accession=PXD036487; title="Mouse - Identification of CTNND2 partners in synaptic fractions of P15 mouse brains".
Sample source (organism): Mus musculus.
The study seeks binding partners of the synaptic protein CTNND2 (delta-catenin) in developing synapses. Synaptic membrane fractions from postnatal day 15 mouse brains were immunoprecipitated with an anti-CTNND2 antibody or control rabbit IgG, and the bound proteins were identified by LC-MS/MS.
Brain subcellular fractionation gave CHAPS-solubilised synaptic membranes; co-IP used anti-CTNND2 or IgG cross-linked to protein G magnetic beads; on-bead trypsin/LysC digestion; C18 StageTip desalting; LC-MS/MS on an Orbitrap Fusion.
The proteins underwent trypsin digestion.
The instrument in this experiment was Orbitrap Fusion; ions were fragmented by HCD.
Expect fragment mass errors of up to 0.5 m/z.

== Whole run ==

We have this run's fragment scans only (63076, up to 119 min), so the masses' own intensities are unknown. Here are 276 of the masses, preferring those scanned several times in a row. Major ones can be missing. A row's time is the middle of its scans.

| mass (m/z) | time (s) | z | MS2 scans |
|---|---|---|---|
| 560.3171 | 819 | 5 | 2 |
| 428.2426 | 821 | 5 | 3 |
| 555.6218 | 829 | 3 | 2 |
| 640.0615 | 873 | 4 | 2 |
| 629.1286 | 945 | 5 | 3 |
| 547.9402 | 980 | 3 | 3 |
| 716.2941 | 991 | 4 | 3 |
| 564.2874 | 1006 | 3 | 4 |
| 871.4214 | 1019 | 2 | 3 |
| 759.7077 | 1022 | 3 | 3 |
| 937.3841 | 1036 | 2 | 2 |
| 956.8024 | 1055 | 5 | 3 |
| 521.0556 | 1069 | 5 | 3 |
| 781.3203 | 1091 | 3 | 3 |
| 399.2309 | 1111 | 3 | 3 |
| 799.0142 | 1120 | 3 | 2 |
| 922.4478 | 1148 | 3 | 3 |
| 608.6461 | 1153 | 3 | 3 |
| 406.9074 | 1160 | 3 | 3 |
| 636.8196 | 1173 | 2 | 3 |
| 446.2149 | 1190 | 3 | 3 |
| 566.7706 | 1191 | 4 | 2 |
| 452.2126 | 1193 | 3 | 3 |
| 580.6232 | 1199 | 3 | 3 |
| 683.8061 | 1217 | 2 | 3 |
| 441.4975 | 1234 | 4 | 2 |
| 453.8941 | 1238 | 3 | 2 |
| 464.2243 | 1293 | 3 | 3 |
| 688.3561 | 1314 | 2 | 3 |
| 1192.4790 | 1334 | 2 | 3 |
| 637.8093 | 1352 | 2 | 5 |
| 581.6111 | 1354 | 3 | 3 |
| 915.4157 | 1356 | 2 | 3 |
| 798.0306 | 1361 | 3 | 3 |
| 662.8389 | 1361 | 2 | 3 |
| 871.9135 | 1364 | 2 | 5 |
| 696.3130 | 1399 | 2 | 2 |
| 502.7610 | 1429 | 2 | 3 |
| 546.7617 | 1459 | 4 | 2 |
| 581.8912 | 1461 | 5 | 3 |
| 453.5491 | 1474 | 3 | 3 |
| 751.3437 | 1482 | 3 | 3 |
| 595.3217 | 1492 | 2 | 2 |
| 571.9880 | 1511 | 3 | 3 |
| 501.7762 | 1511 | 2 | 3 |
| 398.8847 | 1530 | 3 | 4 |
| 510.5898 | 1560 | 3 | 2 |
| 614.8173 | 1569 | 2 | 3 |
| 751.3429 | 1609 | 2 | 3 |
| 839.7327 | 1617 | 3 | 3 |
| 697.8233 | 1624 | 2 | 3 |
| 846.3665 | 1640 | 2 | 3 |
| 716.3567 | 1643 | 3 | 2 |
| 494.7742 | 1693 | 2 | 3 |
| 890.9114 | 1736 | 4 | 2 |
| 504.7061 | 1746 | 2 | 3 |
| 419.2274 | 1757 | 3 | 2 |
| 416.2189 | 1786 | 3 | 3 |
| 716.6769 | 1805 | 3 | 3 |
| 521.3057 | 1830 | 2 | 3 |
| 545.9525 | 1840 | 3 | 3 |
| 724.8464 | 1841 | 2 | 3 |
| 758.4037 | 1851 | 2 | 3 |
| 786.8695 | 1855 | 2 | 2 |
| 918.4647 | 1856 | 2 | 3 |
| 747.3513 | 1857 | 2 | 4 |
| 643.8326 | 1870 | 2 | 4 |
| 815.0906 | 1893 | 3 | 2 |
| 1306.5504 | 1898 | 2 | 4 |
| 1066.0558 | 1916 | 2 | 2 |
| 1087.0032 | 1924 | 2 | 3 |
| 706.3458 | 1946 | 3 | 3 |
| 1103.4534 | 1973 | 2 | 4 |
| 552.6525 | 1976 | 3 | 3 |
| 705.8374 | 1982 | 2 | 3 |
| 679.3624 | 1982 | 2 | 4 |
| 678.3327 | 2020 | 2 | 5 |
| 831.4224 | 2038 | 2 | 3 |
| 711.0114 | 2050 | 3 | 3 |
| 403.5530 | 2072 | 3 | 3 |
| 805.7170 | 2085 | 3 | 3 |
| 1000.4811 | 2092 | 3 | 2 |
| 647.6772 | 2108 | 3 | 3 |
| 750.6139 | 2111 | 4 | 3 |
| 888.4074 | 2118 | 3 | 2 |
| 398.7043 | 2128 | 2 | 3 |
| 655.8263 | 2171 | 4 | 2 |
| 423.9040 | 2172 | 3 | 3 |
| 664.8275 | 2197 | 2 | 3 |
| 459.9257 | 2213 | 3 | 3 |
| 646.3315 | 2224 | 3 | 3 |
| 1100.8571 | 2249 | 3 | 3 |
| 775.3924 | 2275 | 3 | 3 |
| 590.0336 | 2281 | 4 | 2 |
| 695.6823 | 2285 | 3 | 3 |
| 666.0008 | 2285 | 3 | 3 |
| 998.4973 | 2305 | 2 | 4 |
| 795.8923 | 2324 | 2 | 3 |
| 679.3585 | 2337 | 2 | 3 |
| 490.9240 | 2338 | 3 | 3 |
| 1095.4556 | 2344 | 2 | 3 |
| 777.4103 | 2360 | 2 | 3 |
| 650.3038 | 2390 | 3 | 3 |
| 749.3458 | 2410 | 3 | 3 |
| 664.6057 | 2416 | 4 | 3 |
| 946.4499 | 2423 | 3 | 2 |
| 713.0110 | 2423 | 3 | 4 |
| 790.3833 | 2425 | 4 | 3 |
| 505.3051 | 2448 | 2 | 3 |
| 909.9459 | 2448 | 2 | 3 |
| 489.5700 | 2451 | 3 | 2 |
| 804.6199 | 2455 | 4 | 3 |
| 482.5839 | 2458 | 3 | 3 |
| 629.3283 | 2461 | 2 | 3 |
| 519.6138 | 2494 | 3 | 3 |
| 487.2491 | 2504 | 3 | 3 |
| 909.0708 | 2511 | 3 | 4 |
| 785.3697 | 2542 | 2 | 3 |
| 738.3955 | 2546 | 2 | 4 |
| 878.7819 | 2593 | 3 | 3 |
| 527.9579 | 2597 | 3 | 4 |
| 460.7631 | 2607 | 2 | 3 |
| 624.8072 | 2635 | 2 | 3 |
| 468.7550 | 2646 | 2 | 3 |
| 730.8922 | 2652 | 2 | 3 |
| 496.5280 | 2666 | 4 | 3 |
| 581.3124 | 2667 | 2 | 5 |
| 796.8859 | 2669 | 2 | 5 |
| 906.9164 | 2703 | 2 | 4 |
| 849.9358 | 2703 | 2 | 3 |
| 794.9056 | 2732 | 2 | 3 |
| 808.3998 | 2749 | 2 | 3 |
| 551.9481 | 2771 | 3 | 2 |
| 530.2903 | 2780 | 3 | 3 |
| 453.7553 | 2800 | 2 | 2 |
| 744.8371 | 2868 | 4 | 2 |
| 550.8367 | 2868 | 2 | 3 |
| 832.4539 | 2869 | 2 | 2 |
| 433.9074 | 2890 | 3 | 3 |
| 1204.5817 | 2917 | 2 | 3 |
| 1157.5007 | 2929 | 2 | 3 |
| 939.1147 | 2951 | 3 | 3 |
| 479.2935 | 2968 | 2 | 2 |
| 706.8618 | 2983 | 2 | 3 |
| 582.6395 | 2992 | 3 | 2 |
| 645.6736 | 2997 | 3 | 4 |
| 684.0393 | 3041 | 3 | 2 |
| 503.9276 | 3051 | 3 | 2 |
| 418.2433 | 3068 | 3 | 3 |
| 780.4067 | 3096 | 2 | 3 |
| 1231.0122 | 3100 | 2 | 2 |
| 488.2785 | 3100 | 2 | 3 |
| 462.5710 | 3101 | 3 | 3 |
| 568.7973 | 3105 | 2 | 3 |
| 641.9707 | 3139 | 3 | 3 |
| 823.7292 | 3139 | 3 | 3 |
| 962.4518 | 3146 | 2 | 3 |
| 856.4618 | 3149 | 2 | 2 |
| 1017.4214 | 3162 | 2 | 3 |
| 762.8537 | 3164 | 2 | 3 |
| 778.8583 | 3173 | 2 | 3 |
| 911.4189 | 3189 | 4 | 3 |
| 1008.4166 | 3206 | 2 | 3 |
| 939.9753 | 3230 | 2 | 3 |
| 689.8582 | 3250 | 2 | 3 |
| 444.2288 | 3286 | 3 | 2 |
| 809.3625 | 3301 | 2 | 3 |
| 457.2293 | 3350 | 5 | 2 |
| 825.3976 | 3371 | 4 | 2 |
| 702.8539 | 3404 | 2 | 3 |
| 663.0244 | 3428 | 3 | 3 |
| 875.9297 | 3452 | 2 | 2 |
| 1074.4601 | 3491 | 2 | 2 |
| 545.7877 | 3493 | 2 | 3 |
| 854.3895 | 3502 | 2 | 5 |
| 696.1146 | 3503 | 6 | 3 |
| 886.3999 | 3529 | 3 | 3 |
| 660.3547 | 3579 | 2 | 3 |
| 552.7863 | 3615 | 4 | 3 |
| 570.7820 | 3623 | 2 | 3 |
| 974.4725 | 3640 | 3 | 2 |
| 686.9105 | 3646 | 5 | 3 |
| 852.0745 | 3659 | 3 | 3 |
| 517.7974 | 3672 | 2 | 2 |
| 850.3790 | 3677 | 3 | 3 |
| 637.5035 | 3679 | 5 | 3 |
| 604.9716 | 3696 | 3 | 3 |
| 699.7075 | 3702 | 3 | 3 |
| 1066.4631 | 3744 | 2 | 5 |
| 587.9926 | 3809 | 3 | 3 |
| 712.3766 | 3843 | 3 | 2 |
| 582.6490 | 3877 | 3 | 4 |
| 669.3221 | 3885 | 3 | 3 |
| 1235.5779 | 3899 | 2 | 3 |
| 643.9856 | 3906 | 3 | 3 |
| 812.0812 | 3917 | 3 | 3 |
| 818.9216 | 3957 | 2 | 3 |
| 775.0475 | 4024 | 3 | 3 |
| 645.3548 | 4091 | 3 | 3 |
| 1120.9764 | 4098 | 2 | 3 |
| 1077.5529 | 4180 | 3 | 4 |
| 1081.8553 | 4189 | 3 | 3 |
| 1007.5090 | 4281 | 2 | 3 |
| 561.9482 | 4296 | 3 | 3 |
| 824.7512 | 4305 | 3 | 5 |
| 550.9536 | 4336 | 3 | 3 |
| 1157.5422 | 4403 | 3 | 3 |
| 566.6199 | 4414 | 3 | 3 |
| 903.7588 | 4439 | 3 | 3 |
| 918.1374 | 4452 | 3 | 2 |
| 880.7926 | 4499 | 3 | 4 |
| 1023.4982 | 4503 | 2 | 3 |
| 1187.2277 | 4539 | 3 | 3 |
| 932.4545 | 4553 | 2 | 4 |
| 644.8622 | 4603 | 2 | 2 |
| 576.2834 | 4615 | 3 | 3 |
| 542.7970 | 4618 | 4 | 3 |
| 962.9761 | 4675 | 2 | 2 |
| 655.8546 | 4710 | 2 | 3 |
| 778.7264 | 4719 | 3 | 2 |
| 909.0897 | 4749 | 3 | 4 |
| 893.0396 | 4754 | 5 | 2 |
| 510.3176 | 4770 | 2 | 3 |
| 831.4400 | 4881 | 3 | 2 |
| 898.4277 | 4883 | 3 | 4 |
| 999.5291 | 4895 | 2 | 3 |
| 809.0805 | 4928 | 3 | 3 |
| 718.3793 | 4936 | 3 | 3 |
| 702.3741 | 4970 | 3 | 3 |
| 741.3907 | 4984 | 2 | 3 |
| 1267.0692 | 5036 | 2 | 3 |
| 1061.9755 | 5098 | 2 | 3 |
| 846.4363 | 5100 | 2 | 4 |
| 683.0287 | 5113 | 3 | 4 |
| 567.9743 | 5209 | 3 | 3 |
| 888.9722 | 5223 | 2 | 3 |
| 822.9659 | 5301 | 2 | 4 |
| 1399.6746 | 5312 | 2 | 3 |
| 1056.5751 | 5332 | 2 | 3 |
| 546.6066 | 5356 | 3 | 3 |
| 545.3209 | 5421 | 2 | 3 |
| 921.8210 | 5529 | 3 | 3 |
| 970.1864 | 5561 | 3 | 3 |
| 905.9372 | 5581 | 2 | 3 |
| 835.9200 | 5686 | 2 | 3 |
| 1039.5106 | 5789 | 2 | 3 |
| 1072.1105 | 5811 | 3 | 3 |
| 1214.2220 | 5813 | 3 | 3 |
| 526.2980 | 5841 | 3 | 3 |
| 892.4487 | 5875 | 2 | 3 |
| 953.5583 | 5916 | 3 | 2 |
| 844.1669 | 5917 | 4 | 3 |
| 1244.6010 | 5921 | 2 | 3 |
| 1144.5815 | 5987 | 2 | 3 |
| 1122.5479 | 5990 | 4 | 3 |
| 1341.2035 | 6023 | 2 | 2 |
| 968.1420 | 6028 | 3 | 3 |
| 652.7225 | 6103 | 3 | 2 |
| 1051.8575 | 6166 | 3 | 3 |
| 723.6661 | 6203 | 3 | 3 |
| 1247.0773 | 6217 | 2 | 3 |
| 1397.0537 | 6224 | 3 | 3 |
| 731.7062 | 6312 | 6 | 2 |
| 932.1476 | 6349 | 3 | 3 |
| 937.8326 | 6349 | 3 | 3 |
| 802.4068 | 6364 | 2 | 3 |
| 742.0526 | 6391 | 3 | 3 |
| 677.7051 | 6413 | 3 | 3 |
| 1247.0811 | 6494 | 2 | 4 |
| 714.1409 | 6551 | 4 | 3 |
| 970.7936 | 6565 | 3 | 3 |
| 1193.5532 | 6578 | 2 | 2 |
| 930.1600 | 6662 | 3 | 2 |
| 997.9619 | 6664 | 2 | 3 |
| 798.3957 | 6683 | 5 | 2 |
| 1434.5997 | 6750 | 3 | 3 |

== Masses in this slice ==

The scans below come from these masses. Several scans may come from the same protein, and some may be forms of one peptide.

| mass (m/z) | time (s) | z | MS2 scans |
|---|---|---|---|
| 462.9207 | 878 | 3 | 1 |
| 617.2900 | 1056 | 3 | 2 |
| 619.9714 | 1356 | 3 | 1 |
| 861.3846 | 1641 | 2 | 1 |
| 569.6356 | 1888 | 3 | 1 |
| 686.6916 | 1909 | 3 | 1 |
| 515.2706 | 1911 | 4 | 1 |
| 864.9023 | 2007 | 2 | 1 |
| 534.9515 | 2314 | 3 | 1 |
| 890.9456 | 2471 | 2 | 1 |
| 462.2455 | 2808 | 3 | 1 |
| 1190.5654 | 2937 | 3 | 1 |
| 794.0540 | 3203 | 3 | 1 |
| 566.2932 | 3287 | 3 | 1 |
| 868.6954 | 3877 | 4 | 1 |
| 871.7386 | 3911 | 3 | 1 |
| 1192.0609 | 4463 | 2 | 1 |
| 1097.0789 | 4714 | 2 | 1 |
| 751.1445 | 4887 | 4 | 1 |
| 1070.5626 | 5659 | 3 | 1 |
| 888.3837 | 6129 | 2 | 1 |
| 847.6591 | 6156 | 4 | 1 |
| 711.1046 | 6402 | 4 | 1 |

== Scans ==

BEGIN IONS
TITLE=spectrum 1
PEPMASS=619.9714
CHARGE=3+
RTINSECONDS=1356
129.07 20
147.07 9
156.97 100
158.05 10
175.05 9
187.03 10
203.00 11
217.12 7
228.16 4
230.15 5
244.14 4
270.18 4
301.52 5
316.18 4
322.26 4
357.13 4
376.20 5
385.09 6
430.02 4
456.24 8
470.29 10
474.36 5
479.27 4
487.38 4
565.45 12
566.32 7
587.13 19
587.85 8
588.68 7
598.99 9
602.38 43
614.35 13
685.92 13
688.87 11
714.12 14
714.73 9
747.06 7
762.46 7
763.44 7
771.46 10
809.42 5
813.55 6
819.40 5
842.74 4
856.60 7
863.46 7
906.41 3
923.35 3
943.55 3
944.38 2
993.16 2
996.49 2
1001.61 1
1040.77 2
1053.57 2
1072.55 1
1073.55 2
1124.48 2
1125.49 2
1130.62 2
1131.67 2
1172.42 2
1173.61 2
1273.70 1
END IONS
Annotated peaks: 147.07 is y(1); 376.20 is y(3); 602.38 is y(5); 943.55 is y(8); 1172.42 is y(10); 587.13 is y(10)(2+); 1273.70 is y(11); 685.92 is y(12)(2+); 714.12 is y(13)(2+); 771.46 is y(14)(2+); 203.00 is b(2); 316.18 is b(3); 430.02 is b(4); 129.07 is y(1)-H2O; 762.46 is y(14)-H2O(2+); 470.29 is b(5)-NH3; 175.05 is a(2); 944.38 is y(8)+i
Peptide call: SDLNGPTDNNNIPETKK isolated at M+1 [0.99]
Protein: Amyloid-beta A4 precursor protein-binding family A member 2 (Apba2, P98084)

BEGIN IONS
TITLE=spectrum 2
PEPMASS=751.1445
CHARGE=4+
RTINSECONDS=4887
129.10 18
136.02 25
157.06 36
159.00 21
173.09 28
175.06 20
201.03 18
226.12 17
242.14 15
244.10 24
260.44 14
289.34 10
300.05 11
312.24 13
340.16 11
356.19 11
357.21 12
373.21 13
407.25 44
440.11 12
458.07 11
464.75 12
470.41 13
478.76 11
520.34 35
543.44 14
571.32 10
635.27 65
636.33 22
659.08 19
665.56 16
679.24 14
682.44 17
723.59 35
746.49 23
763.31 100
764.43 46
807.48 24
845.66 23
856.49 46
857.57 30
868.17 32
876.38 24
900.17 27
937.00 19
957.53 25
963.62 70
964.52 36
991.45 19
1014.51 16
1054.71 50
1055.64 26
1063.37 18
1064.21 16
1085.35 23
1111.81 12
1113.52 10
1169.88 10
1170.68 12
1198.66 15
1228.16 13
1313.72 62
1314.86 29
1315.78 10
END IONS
Annotated peaks: 175.06 is y(1); 407.25 is y(3); 520.34 is y(4); 635.27 is y(5); 763.31 is y(6); 876.38 is y(7); 682.44 is y(17)(3+); 571.32 is b(5); 856.49 is b(8); 957.53 is b(9); 543.44 is b(10)(2+); 1198.66 is b(11); 1313.72 is b(12); 157.06 is y(1)-H2O; 1054.71 is b(19)-H2O(2+); 1170.68 is a(11); 963.62 is b(17)(2+) or y(8); 636.33 is y(5)+i; 764.43 is y(6)+i; 857.57 is b(8)+i; 1314.86 is b(12)+i
Peptide call: VDRLSVSVTQLDPKEEELSLQDITMR [0.99]
Protein: Actin-binding protein WASF1 (Wasf1, Q8R5H6)

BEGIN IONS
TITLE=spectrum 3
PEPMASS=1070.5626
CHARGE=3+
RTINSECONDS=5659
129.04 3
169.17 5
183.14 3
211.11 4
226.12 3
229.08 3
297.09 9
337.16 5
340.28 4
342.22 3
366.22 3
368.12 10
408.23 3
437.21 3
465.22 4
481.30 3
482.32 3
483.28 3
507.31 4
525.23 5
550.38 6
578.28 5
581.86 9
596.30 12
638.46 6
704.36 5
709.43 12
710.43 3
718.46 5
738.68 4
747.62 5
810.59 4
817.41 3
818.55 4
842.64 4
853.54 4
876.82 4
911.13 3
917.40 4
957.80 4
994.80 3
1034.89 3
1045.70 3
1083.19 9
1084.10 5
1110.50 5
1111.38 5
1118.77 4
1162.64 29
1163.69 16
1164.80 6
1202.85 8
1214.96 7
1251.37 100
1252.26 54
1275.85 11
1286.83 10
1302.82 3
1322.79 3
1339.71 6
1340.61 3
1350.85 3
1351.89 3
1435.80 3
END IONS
Annotated peaks: 718.46 is y(6); 817.41 is y(7); 1162.64 is y(10); 581.86 is y(10)(2+); 1275.85 is y(11); 738.68 is y(13)(2+); 1034.89 is y(19)(2+); 1083.19 is y(20)(2+); 1118.77 is y(21)(2+); 1202.85 is y(23)(2+); 1251.37 is y(24)(2+); 1286.83 is y(25)(2+); 1350.85 is y(27)(2+); 229.08 is b(2); 342.22 is b(3); 638.46 is b(7); 709.43 is b(8); 1045.70 is b(12); 710.43 is b(8)+i; 1163.69 is y(10)+i
Peptide call: IDLPAGAAPPAAPDAGSDFTVIPTFVTENKVK [0.90]
Protein: Centriolar coiled-coil protein of 110 kDa (Ccp110, Q7TSH4)

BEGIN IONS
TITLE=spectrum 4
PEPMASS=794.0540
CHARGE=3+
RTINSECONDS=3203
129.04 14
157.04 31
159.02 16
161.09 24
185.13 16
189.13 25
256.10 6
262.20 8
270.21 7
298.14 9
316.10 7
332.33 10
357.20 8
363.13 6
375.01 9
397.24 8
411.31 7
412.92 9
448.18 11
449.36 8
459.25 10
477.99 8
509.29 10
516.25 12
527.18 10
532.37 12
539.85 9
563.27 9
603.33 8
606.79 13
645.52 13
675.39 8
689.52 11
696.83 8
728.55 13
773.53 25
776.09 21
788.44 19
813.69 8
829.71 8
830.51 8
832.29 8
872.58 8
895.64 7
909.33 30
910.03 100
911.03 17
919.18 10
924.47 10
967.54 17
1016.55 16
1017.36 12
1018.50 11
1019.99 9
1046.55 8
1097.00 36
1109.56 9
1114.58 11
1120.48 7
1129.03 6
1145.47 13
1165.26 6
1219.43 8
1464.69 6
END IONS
Annotated peaks: 332.33 is y(3); 532.37 is y(5); 603.33 is y(6); 397.24 is y(12)(3+); 776.09 is y(16)(2+); 909.33 is y(19)(2+); 606.79 is y(19)(3+); 1097.00 is y(23)(2+); 189.13 is b(2); 448.18 is b(5); 563.27 is b(6); 830.51 is b(9); 129.04 is y(1)-H2O; 161.09 is a(2); 645.52 is y(13)(2+) or b(14)-H2O(2+)
Peptide call: TSGSDDPGLSSSTDSAQALASLGKK [0.90]
Protein: EH domain-binding protein 1 (Ehbp1, Q69ZW3)

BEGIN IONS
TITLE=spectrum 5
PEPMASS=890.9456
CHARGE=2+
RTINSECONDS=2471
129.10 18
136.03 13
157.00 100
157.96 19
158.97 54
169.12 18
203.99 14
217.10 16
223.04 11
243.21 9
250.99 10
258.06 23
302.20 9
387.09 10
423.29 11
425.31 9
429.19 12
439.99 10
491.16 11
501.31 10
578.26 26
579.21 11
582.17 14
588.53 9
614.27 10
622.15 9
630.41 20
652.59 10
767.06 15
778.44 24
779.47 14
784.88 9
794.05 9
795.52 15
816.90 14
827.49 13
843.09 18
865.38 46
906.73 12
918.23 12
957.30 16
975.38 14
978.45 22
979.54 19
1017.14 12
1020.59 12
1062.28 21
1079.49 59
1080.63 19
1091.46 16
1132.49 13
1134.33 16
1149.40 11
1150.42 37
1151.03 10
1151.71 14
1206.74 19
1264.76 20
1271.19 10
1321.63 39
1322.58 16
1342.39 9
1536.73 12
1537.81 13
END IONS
Annotated peaks: 491.16 is y(4); 578.26 is y(5); 778.44 is y(7); 865.38 is y(8); 978.45 is y(9); 1079.49 is y(10); 1150.42 is y(11); 1321.63 is y(13); 1536.73 is y(16); 302.20 is b(3); 157.00 is y(1)-H2O; 614.27 is b(7)-NH3; 217.10 is a(2); 579.21 is y(5)+i; 779.47 is y(7)+i; 1080.63 is y(10)+i; 1322.58 is y(13)+i; 1537.81 is y(16)+i
Peptide call: LMGSAGNATISTVSSTQR [0.99]
Protein: Voltage-dependent L-type calcium channel subunit alpha-1C (Cacna1c, Q01815)

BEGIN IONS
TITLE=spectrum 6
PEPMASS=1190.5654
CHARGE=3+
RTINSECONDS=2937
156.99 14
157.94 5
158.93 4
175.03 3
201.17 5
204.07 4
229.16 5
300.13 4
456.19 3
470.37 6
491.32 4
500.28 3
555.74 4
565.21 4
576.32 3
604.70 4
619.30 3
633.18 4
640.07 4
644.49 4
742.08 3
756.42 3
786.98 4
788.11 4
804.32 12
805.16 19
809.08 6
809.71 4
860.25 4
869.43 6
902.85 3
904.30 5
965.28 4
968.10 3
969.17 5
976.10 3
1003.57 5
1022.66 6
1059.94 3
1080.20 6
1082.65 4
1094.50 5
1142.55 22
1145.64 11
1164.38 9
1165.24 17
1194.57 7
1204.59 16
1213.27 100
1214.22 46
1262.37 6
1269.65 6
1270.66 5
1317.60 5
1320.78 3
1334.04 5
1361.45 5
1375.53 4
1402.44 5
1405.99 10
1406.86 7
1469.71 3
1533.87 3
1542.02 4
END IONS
Annotated peaks: 175.03 is y(1); 576.32 is y(10)(2+); 968.10 is y(19)(2+); 1164.38 is y(23)(2+); 1213.27 is y(24)(2+); 1269.65 is y(25)(2+); 1405.99 is y(28)(2+); 1469.71 is y(29)(2+); 1542.02 is y(31)(2+); 229.16 is b(2); 300.13 is b(3); 904.30 is b(10); 1145.64 is b(12); 156.99 is y(1)-H2O; 201.17 is a(2); 804.32 is y(6)-NH3 or y(16)(2+)
Peptide call: DLASTGSQGSQLPPPQAQAQPSGTGGSVSGPDRYDR [0.90]
Protein: Interferon regulatory factor 2-binding protein 1 (Irf2bp1, Q8R3Y8)

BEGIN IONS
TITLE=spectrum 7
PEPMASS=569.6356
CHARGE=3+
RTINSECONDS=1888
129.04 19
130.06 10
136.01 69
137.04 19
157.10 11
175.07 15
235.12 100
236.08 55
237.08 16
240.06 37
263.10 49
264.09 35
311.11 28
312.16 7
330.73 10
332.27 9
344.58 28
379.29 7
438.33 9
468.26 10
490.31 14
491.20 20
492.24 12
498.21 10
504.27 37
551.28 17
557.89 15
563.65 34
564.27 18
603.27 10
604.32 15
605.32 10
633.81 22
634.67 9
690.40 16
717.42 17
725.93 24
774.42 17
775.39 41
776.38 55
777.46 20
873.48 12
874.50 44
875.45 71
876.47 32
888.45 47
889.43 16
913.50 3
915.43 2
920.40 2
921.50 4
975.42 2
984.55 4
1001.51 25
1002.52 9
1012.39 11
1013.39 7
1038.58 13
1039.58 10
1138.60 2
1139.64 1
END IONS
Annotated peaks: 175.07 is y(1); 504.27 is y(4); 603.27 is y(5); 717.42 is y(6); 888.45 is y(8); 1001.51 is y(9); 1138.60 is y(10); 633.81 is y(12)(2+); 690.40 is y(13)(2+); 725.93 is y(14)(2+); 498.21 is b(5); 157.10 is y(1)-H2O; 984.55 is y(9)-NH3; 240.06 is b(2)-NH3; 311.11 is b(3)-NH3; 551.28 is b(6)-H2O; 563.65 is p-H2O(3+); 889.43 is y(8)+i; 1002.52 is y(9)+i; 1139.64 is y(10)+i
Peptide call: QQALGAHLGNNVTVER [0.99]
Protein: Centriolar coiled-coil protein of 110 kDa (Ccp110, Q7TSH4)

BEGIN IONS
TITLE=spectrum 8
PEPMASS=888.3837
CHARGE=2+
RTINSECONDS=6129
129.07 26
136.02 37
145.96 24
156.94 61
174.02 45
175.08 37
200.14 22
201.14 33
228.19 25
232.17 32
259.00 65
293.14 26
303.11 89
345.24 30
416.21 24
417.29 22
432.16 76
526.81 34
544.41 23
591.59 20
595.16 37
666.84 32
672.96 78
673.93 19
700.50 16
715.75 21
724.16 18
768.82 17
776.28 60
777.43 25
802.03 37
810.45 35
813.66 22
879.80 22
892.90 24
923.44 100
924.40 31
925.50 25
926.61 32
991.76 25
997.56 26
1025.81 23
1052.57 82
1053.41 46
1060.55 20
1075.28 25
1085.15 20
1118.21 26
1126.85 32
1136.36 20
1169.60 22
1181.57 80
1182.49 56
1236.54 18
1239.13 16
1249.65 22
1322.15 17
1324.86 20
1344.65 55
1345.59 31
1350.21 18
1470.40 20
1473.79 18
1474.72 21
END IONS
Annotated peaks: 232.17 is y(2); 345.24 is y(3); 416.21 is y(4); 544.41 is y(5); 776.28 is y(7); 923.44 is y(8); 1052.57 is y(9); 526.81 is y(9)(2+); 1181.57 is y(10); 591.59 is y(10)(2+); 1344.65 is y(11); 672.96 is y(11)(2+); 1473.79 is y(12); 802.03 is y(13)(2+); 174.02 is b(1); 303.11 is b(2); 432.16 is b(3); 595.16 is b(4); 724.16 is b(5); 145.96 is a(1); 136.02 is immonium Y; 777.43 is y(7)+i; 924.40 is y(8)+i; 1053.41 is y(9)+i; 1182.49 is y(10)+i; 1345.59 is y(11)+i
Peptide call: [Acetyl]-MEEYEEFCEKALGR [0.99]
Protein: Centriolar coiled-coil protein of 110 kDa (Ccp110, Q7TSH4)

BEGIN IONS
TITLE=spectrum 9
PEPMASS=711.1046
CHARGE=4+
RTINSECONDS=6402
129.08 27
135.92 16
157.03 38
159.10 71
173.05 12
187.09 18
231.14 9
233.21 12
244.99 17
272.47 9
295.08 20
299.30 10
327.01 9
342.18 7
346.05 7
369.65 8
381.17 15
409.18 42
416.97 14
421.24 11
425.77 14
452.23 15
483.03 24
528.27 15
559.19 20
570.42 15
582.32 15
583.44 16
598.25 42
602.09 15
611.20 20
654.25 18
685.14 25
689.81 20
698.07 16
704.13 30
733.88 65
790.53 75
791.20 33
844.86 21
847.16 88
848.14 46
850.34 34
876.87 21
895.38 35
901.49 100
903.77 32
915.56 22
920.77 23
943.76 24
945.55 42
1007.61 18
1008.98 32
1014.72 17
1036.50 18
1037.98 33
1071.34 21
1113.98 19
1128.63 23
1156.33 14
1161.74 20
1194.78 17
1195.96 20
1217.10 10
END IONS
Annotated peaks: 559.19 is y(5); 850.34 is y(8); 425.77 is y(8)(2+); 1036.50 is y(9); 895.38 is y(16)(2+); 915.56 is b(8); 583.44 is b(10)(2+); 733.88 is b(13)(2+); 790.53 is b(14)(2+); 847.16 is b(15)(2+); 903.77 is b(16)(2+); 1113.98 is b(19)(2+); 129.08 is a(1) or y(1)-H2O; 159.10 is immonium W
Peptide call: RNETSVIDHIGEDLLIWFSGPGEEK [0.99]
Protein: Rho guanine nucleotide exchange factor 12 (Arhgef12, Q8R4H2)

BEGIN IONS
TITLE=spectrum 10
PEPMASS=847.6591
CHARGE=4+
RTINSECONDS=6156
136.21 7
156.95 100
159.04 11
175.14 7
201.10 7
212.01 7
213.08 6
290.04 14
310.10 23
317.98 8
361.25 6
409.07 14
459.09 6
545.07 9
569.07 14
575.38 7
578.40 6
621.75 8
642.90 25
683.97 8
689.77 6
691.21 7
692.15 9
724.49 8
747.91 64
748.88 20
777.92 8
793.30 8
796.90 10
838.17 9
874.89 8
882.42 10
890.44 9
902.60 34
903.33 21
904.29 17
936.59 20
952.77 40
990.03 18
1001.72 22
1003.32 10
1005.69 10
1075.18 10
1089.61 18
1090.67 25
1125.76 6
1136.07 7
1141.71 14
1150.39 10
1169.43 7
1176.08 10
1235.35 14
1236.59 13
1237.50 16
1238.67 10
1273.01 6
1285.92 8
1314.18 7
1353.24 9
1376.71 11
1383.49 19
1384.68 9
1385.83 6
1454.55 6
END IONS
Annotated peaks: none
Peptide call: unassigned

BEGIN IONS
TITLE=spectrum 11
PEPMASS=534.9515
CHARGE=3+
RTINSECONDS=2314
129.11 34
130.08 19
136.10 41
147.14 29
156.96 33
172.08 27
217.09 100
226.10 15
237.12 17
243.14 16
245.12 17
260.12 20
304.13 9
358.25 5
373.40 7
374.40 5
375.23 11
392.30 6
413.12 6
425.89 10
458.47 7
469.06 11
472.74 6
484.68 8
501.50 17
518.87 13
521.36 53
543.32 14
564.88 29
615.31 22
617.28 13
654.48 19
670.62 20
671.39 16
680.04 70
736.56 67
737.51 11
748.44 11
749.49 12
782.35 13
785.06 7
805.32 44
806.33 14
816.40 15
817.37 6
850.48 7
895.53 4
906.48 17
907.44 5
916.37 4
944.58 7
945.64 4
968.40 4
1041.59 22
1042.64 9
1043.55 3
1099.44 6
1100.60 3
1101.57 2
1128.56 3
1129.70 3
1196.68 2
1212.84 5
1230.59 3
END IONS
Annotated peaks: 147.14 is y(1); 260.12 is y(2); 373.40 is y(3); 816.40 is y(7); 944.58 is y(8); 472.74 is y(8)(2+); 1041.59 is y(9); 521.36 is y(9)(2+); 1128.56 is y(10); 564.88 is y(10)(2+); 615.31 is y(11)(2+); 680.04 is y(12)(2+); 736.56 is y(13)(2+); 245.12 is b(2); 916.37 is b(8); 1230.59 is b(11); 129.11 is y(1)-H2O; 243.14 is y(2)-NH3; 217.09 is a(2); 817.37 is y(7)+i; 945.64 is y(8)+i; 1042.64 is y(9)+i
Peptide call: MLETSPKEGQELLK [0.99]
Protein: Centriolar coiled-coil protein of 110 kDa (Ccp110, Q7TSH4)

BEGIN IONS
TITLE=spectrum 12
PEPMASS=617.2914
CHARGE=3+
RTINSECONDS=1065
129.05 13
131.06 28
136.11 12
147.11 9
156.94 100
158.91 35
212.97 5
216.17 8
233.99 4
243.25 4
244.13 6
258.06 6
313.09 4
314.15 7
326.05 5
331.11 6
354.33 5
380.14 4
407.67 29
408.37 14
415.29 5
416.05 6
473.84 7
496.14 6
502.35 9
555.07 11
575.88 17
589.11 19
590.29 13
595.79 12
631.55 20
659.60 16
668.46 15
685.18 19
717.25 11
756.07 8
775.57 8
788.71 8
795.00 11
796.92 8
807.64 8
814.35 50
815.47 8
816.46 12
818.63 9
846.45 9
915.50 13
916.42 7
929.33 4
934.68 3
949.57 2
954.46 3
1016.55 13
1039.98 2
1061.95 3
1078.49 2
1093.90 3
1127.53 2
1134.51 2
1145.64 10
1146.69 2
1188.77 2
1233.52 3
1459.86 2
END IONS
Annotated peaks: 147.11 is y(1); 589.11 is y(5); 717.25 is y(7); 814.35 is y(8); 407.67 is y(8)(2+); 915.50 is y(9); 1016.55 is y(10); 1145.64 is y(11); 846.45 is y(16)(2+); 158.91 is b(2); 595.79 is b(12)(2+); 631.55 is b(13)(2+); 129.05 is y(1)-H2O; 258.06 is y(2)-NH3; 314.15 is y(3)-H2O; 1127.53 is y(11)-H2O; 131.06 is a(2); 815.47 is y(8)+i; 916.42 is y(9)+i; 1146.69 is y(11)+i
Peptide call: SASQDCIETTPGAQEGKK [0.99]
Protein: Amyloid-beta A4 precursor protein-binding family A member 2 (Apba2, P98084)

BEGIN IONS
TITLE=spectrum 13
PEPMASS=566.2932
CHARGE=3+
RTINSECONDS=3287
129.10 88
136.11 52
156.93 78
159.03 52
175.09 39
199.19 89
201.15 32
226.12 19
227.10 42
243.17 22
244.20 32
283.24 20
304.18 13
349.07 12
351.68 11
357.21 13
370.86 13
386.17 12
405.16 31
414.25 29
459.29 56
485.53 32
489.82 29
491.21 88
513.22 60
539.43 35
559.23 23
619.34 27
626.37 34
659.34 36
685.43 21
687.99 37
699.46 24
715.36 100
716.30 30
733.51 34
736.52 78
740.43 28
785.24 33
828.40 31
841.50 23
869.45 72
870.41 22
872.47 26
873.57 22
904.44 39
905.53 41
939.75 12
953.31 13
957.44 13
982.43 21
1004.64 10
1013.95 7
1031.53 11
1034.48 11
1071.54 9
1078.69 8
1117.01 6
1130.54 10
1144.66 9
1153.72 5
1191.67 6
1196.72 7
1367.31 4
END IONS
Annotated peaks: 175.09 is y(1); 304.18 is y(2); 405.16 is y(3); 715.36 is y(5); 828.40 is y(6); 957.44 is y(7); 1071.54 is y(8); 414.25 is b(3); 513.22 is b(4); 626.37 is b(5); 740.43 is b(6); 370.86 is b(6)(2+); 869.45 is b(7); 982.43 is b(8); 129.10 is a(1); 386.17 is a(3); 136.11 is immonium Y; 716.30 is y(5)+i; 870.41 is b(7)+i
Peptide call: RQEVINELFYTER [0.99]
Protein: Rho guanine nucleotide exchange factor 12 (Arhgef12, Q8R4H2)

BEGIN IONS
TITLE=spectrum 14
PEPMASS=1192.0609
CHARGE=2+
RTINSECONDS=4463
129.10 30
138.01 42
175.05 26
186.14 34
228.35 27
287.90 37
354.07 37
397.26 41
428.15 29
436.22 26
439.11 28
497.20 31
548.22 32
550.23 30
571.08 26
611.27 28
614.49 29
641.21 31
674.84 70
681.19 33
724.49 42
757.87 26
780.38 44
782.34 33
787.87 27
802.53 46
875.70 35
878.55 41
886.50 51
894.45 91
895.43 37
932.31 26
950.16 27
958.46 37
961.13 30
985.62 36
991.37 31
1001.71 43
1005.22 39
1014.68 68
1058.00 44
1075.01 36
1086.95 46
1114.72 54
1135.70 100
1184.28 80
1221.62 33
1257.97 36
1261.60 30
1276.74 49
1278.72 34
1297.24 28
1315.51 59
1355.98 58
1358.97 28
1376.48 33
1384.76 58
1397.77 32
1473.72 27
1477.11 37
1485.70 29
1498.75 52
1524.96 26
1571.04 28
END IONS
Annotated peaks: 175.05 is y(1); 436.22 is y(4); 550.23 is y(5); 780.38 is y(7); 894.45 is y(8); 571.08 is y(10)(2+); 1384.76 is y(12); 1086.95 is y(19)(2+); 1135.70 is y(20)(2+); 611.27 is b(6); 886.50 is b(8); 1114.72 is b(10); 950.16 is y(17)-H2O(2+); 895.43 is y(8)+i
Peptide call: LPQQGSFQIDEFVNTENSSSR [0.99]
Protein: Jouberin (Ahi1, Q8K3E5)

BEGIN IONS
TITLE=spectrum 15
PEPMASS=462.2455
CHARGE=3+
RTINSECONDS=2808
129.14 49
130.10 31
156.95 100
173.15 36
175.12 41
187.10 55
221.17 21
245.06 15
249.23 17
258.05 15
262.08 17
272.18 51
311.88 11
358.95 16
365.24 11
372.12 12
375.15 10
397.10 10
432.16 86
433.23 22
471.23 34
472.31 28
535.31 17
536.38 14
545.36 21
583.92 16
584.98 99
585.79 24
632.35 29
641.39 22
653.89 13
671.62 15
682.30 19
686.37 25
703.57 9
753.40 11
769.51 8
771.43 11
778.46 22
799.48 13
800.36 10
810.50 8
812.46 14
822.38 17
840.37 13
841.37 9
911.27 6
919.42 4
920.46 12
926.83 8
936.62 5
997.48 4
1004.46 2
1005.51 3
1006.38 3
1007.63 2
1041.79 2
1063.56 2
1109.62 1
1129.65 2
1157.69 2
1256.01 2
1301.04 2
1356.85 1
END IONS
Annotated peaks: 175.12 is y(1); 262.08 is y(2); 375.15 is y(3); 432.16 is y(4); 545.36 is y(5); 632.35 is y(6); 535.31 is b(5); 682.30 is b(6); 753.40 is b(7); 840.37 is b(8); 245.06 is y(2)-NH3; 686.37 is y(7)-NH3; 1005.51 is y(10)-NH3; 822.38 is b(8)-H2O; 433.23 is y(4)+i
Peptide call: KAYDGFASIGISR [0.99]
Protein: EH domain-binding protein 1 (Ehbp1, Q69ZW3)

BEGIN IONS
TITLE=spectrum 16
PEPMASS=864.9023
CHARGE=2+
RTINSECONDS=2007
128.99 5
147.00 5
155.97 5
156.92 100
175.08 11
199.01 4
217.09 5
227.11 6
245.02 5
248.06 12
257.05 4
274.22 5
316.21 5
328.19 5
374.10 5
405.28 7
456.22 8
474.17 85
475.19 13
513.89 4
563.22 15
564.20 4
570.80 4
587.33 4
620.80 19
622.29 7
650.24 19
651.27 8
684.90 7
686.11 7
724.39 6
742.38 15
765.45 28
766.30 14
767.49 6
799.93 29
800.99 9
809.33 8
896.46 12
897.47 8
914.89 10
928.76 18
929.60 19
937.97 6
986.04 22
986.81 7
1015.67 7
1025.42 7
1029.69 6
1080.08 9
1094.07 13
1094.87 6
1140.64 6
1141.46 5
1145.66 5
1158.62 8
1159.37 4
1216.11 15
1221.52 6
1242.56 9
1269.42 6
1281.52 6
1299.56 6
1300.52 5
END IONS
Annotated peaks: 147.00 is y(1); 248.06 is y(2); 474.17 is y(4); 587.33 is y(5); 929.60 is y(8); 1242.56 is y(11); 1299.56 is y(12); 650.24 is y(12)(2+); 316.21 is b(3); 128.99 is y(1)-H2O; 1281.52 is y(12)-H2O; 896.46 is b(9)-H2O; 175.08 is a(2); 456.22 is y(4)-H2O or y(8)-H2O(2+); 475.19 is y(4)+i; 897.47 is b(9)-H2O+i; 1300.52 is y(12)+i
Peptide call: SDLNGPTDNNNIPETK [0.99]
Protein: Amyloid-beta A4 precursor protein-binding family A member 2 (Apba2, P98084)

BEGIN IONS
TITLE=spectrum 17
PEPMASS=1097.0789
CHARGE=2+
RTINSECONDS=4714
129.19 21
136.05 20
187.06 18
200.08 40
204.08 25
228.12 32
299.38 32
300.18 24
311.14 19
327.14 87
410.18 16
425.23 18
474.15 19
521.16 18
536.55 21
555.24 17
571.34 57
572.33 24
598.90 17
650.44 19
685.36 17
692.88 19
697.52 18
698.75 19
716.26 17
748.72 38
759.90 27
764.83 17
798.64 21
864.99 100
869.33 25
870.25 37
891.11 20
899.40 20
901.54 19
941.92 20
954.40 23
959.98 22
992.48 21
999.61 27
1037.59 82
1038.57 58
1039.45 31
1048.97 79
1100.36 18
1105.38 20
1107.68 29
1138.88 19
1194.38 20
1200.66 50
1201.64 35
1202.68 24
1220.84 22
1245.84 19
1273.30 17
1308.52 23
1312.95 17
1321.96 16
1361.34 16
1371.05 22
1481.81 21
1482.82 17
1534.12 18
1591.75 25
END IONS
Annotated peaks: 697.52 is y(6); 798.64 is y(7); 869.33 is y(8); 1037.59 is y(10); 1200.66 is y(11); 692.88 is y(13)(2+); 1481.81 is y(14); 228.12 is b(2); 327.14 is b(3); 129.19 is y(1)-H2O; 200.08 is a(2); 299.38 is a(3); 136.05 is immonium Y; 1038.57 is y(10)+i; 1201.64 is y(11)+i; 1482.82 is y(14)+i
Peptide call: NLVLTNGPALYPAATTSFSQK [0.90]
Protein: Protein FAM163B (Fam163b, Q8BUM6)

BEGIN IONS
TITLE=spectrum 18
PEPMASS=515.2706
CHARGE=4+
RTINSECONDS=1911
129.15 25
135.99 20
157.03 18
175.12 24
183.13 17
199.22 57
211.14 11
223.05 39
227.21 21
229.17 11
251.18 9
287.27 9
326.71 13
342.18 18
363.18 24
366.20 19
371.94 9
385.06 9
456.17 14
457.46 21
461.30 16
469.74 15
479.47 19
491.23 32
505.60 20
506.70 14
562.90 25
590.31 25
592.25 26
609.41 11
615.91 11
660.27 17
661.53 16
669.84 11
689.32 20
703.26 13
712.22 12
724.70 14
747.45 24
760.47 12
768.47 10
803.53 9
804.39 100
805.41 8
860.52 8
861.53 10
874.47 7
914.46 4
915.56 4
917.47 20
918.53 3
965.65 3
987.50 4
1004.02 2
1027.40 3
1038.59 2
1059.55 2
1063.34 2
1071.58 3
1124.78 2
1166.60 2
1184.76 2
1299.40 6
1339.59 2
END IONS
Annotated peaks: 175.12 is y(1); 363.18 is y(3); 491.23 is y(4); 592.25 is y(5); 251.18 is b(2); 366.20 is b(3); 914.46 is b(8); 562.90 is b(10)(2+); 669.84 is b(12)(2+); 157.03 is y(1)-H2O; 703.26 is y(6)-NH3; 804.39 is y(7)-NH3; 917.47 is y(8)-NH3; 223.05 is a(2); 135.99 is immonium Y; 805.41 is y(7)-NH3+i; 918.53 is y(8)-NH3+i
Peptide call: SYDVKHPSPLLTQTQTSR [0.99]
Protein: Centriolar coiled-coil protein of 110 kDa (Ccp110, Q7TSH4)

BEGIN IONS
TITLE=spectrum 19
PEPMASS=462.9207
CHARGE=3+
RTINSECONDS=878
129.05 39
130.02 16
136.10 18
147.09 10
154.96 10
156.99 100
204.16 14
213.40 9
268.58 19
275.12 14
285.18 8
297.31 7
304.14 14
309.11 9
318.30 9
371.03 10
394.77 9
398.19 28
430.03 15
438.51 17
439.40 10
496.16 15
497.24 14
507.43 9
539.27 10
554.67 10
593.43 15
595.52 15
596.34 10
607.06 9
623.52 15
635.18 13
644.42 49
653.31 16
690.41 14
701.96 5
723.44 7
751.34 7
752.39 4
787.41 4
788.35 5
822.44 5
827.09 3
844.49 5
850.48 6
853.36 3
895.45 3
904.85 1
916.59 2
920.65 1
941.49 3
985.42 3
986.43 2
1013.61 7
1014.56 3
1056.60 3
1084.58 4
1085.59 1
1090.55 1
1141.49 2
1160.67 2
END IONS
Annotated peaks: 147.09 is y(1); 204.16 is y(2); 275.12 is y(3); 653.31 is y(7); 539.27 is y(11)(2+); 644.42 is y(13)(2+); 430.03 is y(13)(3+); 129.05 is y(1)-H2O; 318.30 is b(6)(2+) or y(7)-H2O(2+); 136.10 is immonium Y
Peptide call: VPNRAPVSGAYAGK [0.99]
Protein: Centriolar coiled-coil protein of 110 kDa (Ccp110, Q7TSH4)

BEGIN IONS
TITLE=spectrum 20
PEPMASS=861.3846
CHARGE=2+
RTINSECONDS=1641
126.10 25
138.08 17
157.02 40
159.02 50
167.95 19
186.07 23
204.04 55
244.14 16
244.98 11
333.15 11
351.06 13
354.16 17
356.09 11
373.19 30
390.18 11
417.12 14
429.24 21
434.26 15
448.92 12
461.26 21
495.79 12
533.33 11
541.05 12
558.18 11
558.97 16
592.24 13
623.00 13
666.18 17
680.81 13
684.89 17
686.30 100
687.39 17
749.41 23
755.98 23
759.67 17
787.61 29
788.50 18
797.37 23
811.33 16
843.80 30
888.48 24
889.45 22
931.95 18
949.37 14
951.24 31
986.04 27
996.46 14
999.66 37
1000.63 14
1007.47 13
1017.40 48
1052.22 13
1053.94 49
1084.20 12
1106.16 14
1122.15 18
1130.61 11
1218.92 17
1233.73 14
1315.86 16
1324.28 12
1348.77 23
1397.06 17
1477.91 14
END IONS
Relative to scan 12, this peptide measures about 128.10 Da lighter. Recurring here: scan 12's b(2). Moved by the same mass: scan 12's y(5) to 461.26 (y(4) here), y(8) to 686.30 (y(7) here), y(9) to 787.61 (y(8) here), y(10) to 888.48 (y(9) here), y(11) to 1017.40 (y(10) here).
Annotated peaks: 204.04 is y(2); 333.15 is y(3); 461.26 is y(4); 686.30 is y(7); 787.61 is y(8); 888.48 is y(9); 1017.40 is y(10); 1130.61 is y(11); 1233.73 is y(12); 1348.77 is y(13); 159.02 is b(2); 592.24 is b(6); 186.07 is y(2)-H2O; 356.09 is b(4)-H2O; 788.50 is y(8)+i
Peptide call: SASQDCIETTPGAQEGK [0.99]
Protein: Amyloid-beta A4 precursor protein-binding family A member 2 (Apba2, P98084)

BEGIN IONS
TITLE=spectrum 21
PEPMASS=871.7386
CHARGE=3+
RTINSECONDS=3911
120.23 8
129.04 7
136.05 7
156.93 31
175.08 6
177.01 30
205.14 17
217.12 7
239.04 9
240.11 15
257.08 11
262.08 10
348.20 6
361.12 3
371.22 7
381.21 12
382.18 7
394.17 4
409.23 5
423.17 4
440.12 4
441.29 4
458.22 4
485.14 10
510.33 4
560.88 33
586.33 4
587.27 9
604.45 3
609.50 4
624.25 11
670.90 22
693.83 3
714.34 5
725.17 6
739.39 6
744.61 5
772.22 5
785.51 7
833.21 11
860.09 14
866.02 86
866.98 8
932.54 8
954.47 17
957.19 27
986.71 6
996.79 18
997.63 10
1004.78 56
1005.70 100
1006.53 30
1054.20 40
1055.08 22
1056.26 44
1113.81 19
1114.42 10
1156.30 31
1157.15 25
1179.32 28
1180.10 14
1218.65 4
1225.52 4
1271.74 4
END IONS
Annotated peaks: 423.17 is y(3); 510.33 is y(4); 624.25 is y(5); 739.39 is y(6); 785.51 is y(13)(2+); 957.19 is y(16)(2+); 1005.70 is y(17)(2+); 670.90 is y(17)(3+); 1056.26 is y(18)(2+); 1113.81 is y(19)(2+); 1179.32 is y(20)(2+); 257.08 is b(2); 239.04 is b(2)-H2O; 240.11 is b(2)-NH3; 371.22 is b(3)-NH3; 485.14 is b(4)-H2O; 586.33 is b(5)-H2O; 587.27 is b(5)-NH3; 866.02 is p-H2O(3+); 120.23 is immonium F
Peptide call: QQMDTPPVFRGNEQFVDNSFEK [0.90]
Protein: Centriolar coiled-coil protein of 110 kDa (Ccp110, Q7TSH4)

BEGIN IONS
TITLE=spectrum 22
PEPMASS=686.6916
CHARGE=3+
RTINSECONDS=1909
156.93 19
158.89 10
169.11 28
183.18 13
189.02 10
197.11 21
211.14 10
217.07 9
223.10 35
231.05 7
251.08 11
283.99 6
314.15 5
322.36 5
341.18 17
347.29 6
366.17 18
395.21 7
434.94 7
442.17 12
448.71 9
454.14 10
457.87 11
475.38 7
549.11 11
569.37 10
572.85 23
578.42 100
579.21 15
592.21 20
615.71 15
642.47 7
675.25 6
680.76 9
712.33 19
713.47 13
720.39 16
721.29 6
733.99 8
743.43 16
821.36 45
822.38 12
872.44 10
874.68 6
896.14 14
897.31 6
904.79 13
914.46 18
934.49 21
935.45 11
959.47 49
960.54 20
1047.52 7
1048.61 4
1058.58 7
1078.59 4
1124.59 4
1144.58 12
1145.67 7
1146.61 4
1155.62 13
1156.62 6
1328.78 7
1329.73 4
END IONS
Same neutral mass as scan 18, at another charge and at about the same time. The peaks in common include scan 18's b(2), b(3), b(8) and y(5).
Annotated peaks: 592.21 is y(5); 720.39 is y(6); 821.36 is y(7); 934.49 is y(8); 1047.52 is y(9); 1144.58 is y(10); 572.85 is y(10)(2+); 1328.78 is y(12); 904.79 is y(16)(2+); 251.08 is b(2); 366.17 is b(3); 914.46 is b(8); 457.87 is b(8)(2+); 1124.59 is b(10); 712.33 is b(6)-H2O; 223.10 is a(2); 680.76 is p-H2O(3+); 721.29 is y(6)+i; 822.38 is y(7)+i; 935.45 is y(8)+i; 1048.61 is y(9)+i; 1145.67 is y(10)+i; 1329.73 is y(12)+i
Peptide call: SYDVKHPSPLLTQTQTSR [0.99]
Protein: Centriolar coiled-coil protein of 110 kDa (Ccp110, Q7TSH4)

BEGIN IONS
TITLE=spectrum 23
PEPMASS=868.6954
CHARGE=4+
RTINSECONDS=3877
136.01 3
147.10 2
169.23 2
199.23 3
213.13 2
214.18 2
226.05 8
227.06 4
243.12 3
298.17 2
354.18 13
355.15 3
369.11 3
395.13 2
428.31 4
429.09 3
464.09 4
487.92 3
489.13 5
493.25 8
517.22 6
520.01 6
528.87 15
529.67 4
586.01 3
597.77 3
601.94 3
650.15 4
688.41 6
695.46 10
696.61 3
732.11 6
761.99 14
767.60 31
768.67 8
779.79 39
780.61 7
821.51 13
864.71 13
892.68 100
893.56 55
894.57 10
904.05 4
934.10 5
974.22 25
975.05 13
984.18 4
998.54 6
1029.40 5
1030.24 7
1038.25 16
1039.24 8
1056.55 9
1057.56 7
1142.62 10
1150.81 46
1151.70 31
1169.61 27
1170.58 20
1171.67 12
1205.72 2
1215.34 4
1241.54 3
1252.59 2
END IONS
Annotated peaks: 695.46 is y(14)(2+); 779.79 is y(16)(2+); 892.68 is y(18)(2+); 974.22 is y(19)(2+); 1038.25 is y(20)(2+); 767.60 is y(22)(3+); 688.41 is b(6); 493.25 is b(9)(2+); 1056.55 is b(10); 528.87 is b(10)(2+); 1169.61 is b(11); 761.99 is b(14)(2+); 1150.81 is y(22)(2+) or y(11); 136.01 is immonium Y; 1057.56 is b(10)+i; 1170.58 is b(11)+i
Peptide call: SFREPAPAEALPQQYPEPAPAALCGPPPRAPSR isolated at M+3 [0.99]
Protein: Interferon regulatory factor 2-binding protein 1 (Irf2bp1, Q8R3Y8)

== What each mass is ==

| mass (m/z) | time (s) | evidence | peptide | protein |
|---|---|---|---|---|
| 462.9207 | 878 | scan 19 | VPNRAPVSGAYAGK | Ccp110 |
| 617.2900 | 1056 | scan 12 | SASQDCIETTPGAQEGKK | Apba2 |
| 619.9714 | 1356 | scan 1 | SDLNGPTDNNNIPETKK isolated at M+1 | Apba2 |
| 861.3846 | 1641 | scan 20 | SASQDCIETTPGAQEGK | Apba2 |
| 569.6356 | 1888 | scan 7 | QQALGAHLGNNVTVER | Ccp110 |
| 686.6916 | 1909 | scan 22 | SYDVKHPSPLLTQTQTSR | Ccp110 |
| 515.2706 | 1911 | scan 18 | SYDVKHPSPLLTQTQTSR | Ccp110 |
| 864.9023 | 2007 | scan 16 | SDLNGPTDNNNIPETK | Apba2 |
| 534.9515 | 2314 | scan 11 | MLETSPKEGQELLK | Ccp110 |
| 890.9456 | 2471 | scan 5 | LMGSAGNATISTVSSTQR | Cacna1c |
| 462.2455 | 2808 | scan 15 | KAYDGFASIGISR | Ehbp1 |
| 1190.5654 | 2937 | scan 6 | DLASTGSQGSQLPPPQAQAQPSGTGGSVSGPDRYDR | Irf2bp1 |
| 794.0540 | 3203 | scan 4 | TSGSDDPGLSSSTDSAQALASLGKK | Ehbp1 |
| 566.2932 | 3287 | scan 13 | RQEVINELFYTER | Arhgef12 |
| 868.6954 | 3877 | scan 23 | SFREPAPAEALPQQYPEPAPAALCGPPPRAPSR isolated at M+3 | Irf2bp1 |
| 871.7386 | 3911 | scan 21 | QQMDTPPVFRGNEQFVDNSFEK | Ccp110 |
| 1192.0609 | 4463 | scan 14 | LPQQGSFQIDEFVNTENSSSR | Ahi1 |
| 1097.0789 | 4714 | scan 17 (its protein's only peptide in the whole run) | NLVLTNGPALYPAATTSFSQK | Fam163b (rests on one peptide) |
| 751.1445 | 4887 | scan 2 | VDRLSVSVTQLDPKEEELSLQDITMR | Wasf1 |
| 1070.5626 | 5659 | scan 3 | IDLPAGAAPPAAPDAGSDFTVIPTFVTENKVK | Ccp110 |
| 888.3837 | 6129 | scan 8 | [Acetyl]-MEEYEEFCEKALGR | Ccp110 |
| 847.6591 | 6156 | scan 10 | unassigned | - |
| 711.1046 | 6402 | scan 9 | RNETSVIDHIGEDLLIWFSGPGEEK | Arhgef12 |

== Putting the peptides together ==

- Scans 1, 12, 16 and 20: 4 peptides of Amyloid-beta A4 precursor protein-binding family A member 2 (Apba2, P98084). These scans cover residues 332-348 and 479-496 of its 750 residues.
- Scans 3, 7, 8, 11, 18, 19, 21 and 22: 7 peptides of Centriolar coiled-coil protein of 110 kDa (Ccp110, Q7TSH4). These scans cover residues 1-14, 322-353, 460-475, 543-582, 632-645 and 980-993 of its 1004 residues.
- Scans 4 and 15: 2 peptides of EH domain-binding protein 1 (Ehbp1, Q69ZW3). These scans cover residues 516-528 and 673-697 of its 1231 residues.
- Scans 6 and 23: 2 peptides of Interferon regulatory factor 2-binding protein 1 (Irf2bp1, Q8R3Y8). These scans cover residues 79-114 and 340-372 of its 584 residues.
- Scans 9 and 13: 2 peptides of Rho guanine nucleotide exchange factor 12 (Arhgef12, Q8R4H2). These scans cover residues 788-800 and 855-879 of its 1543 residues.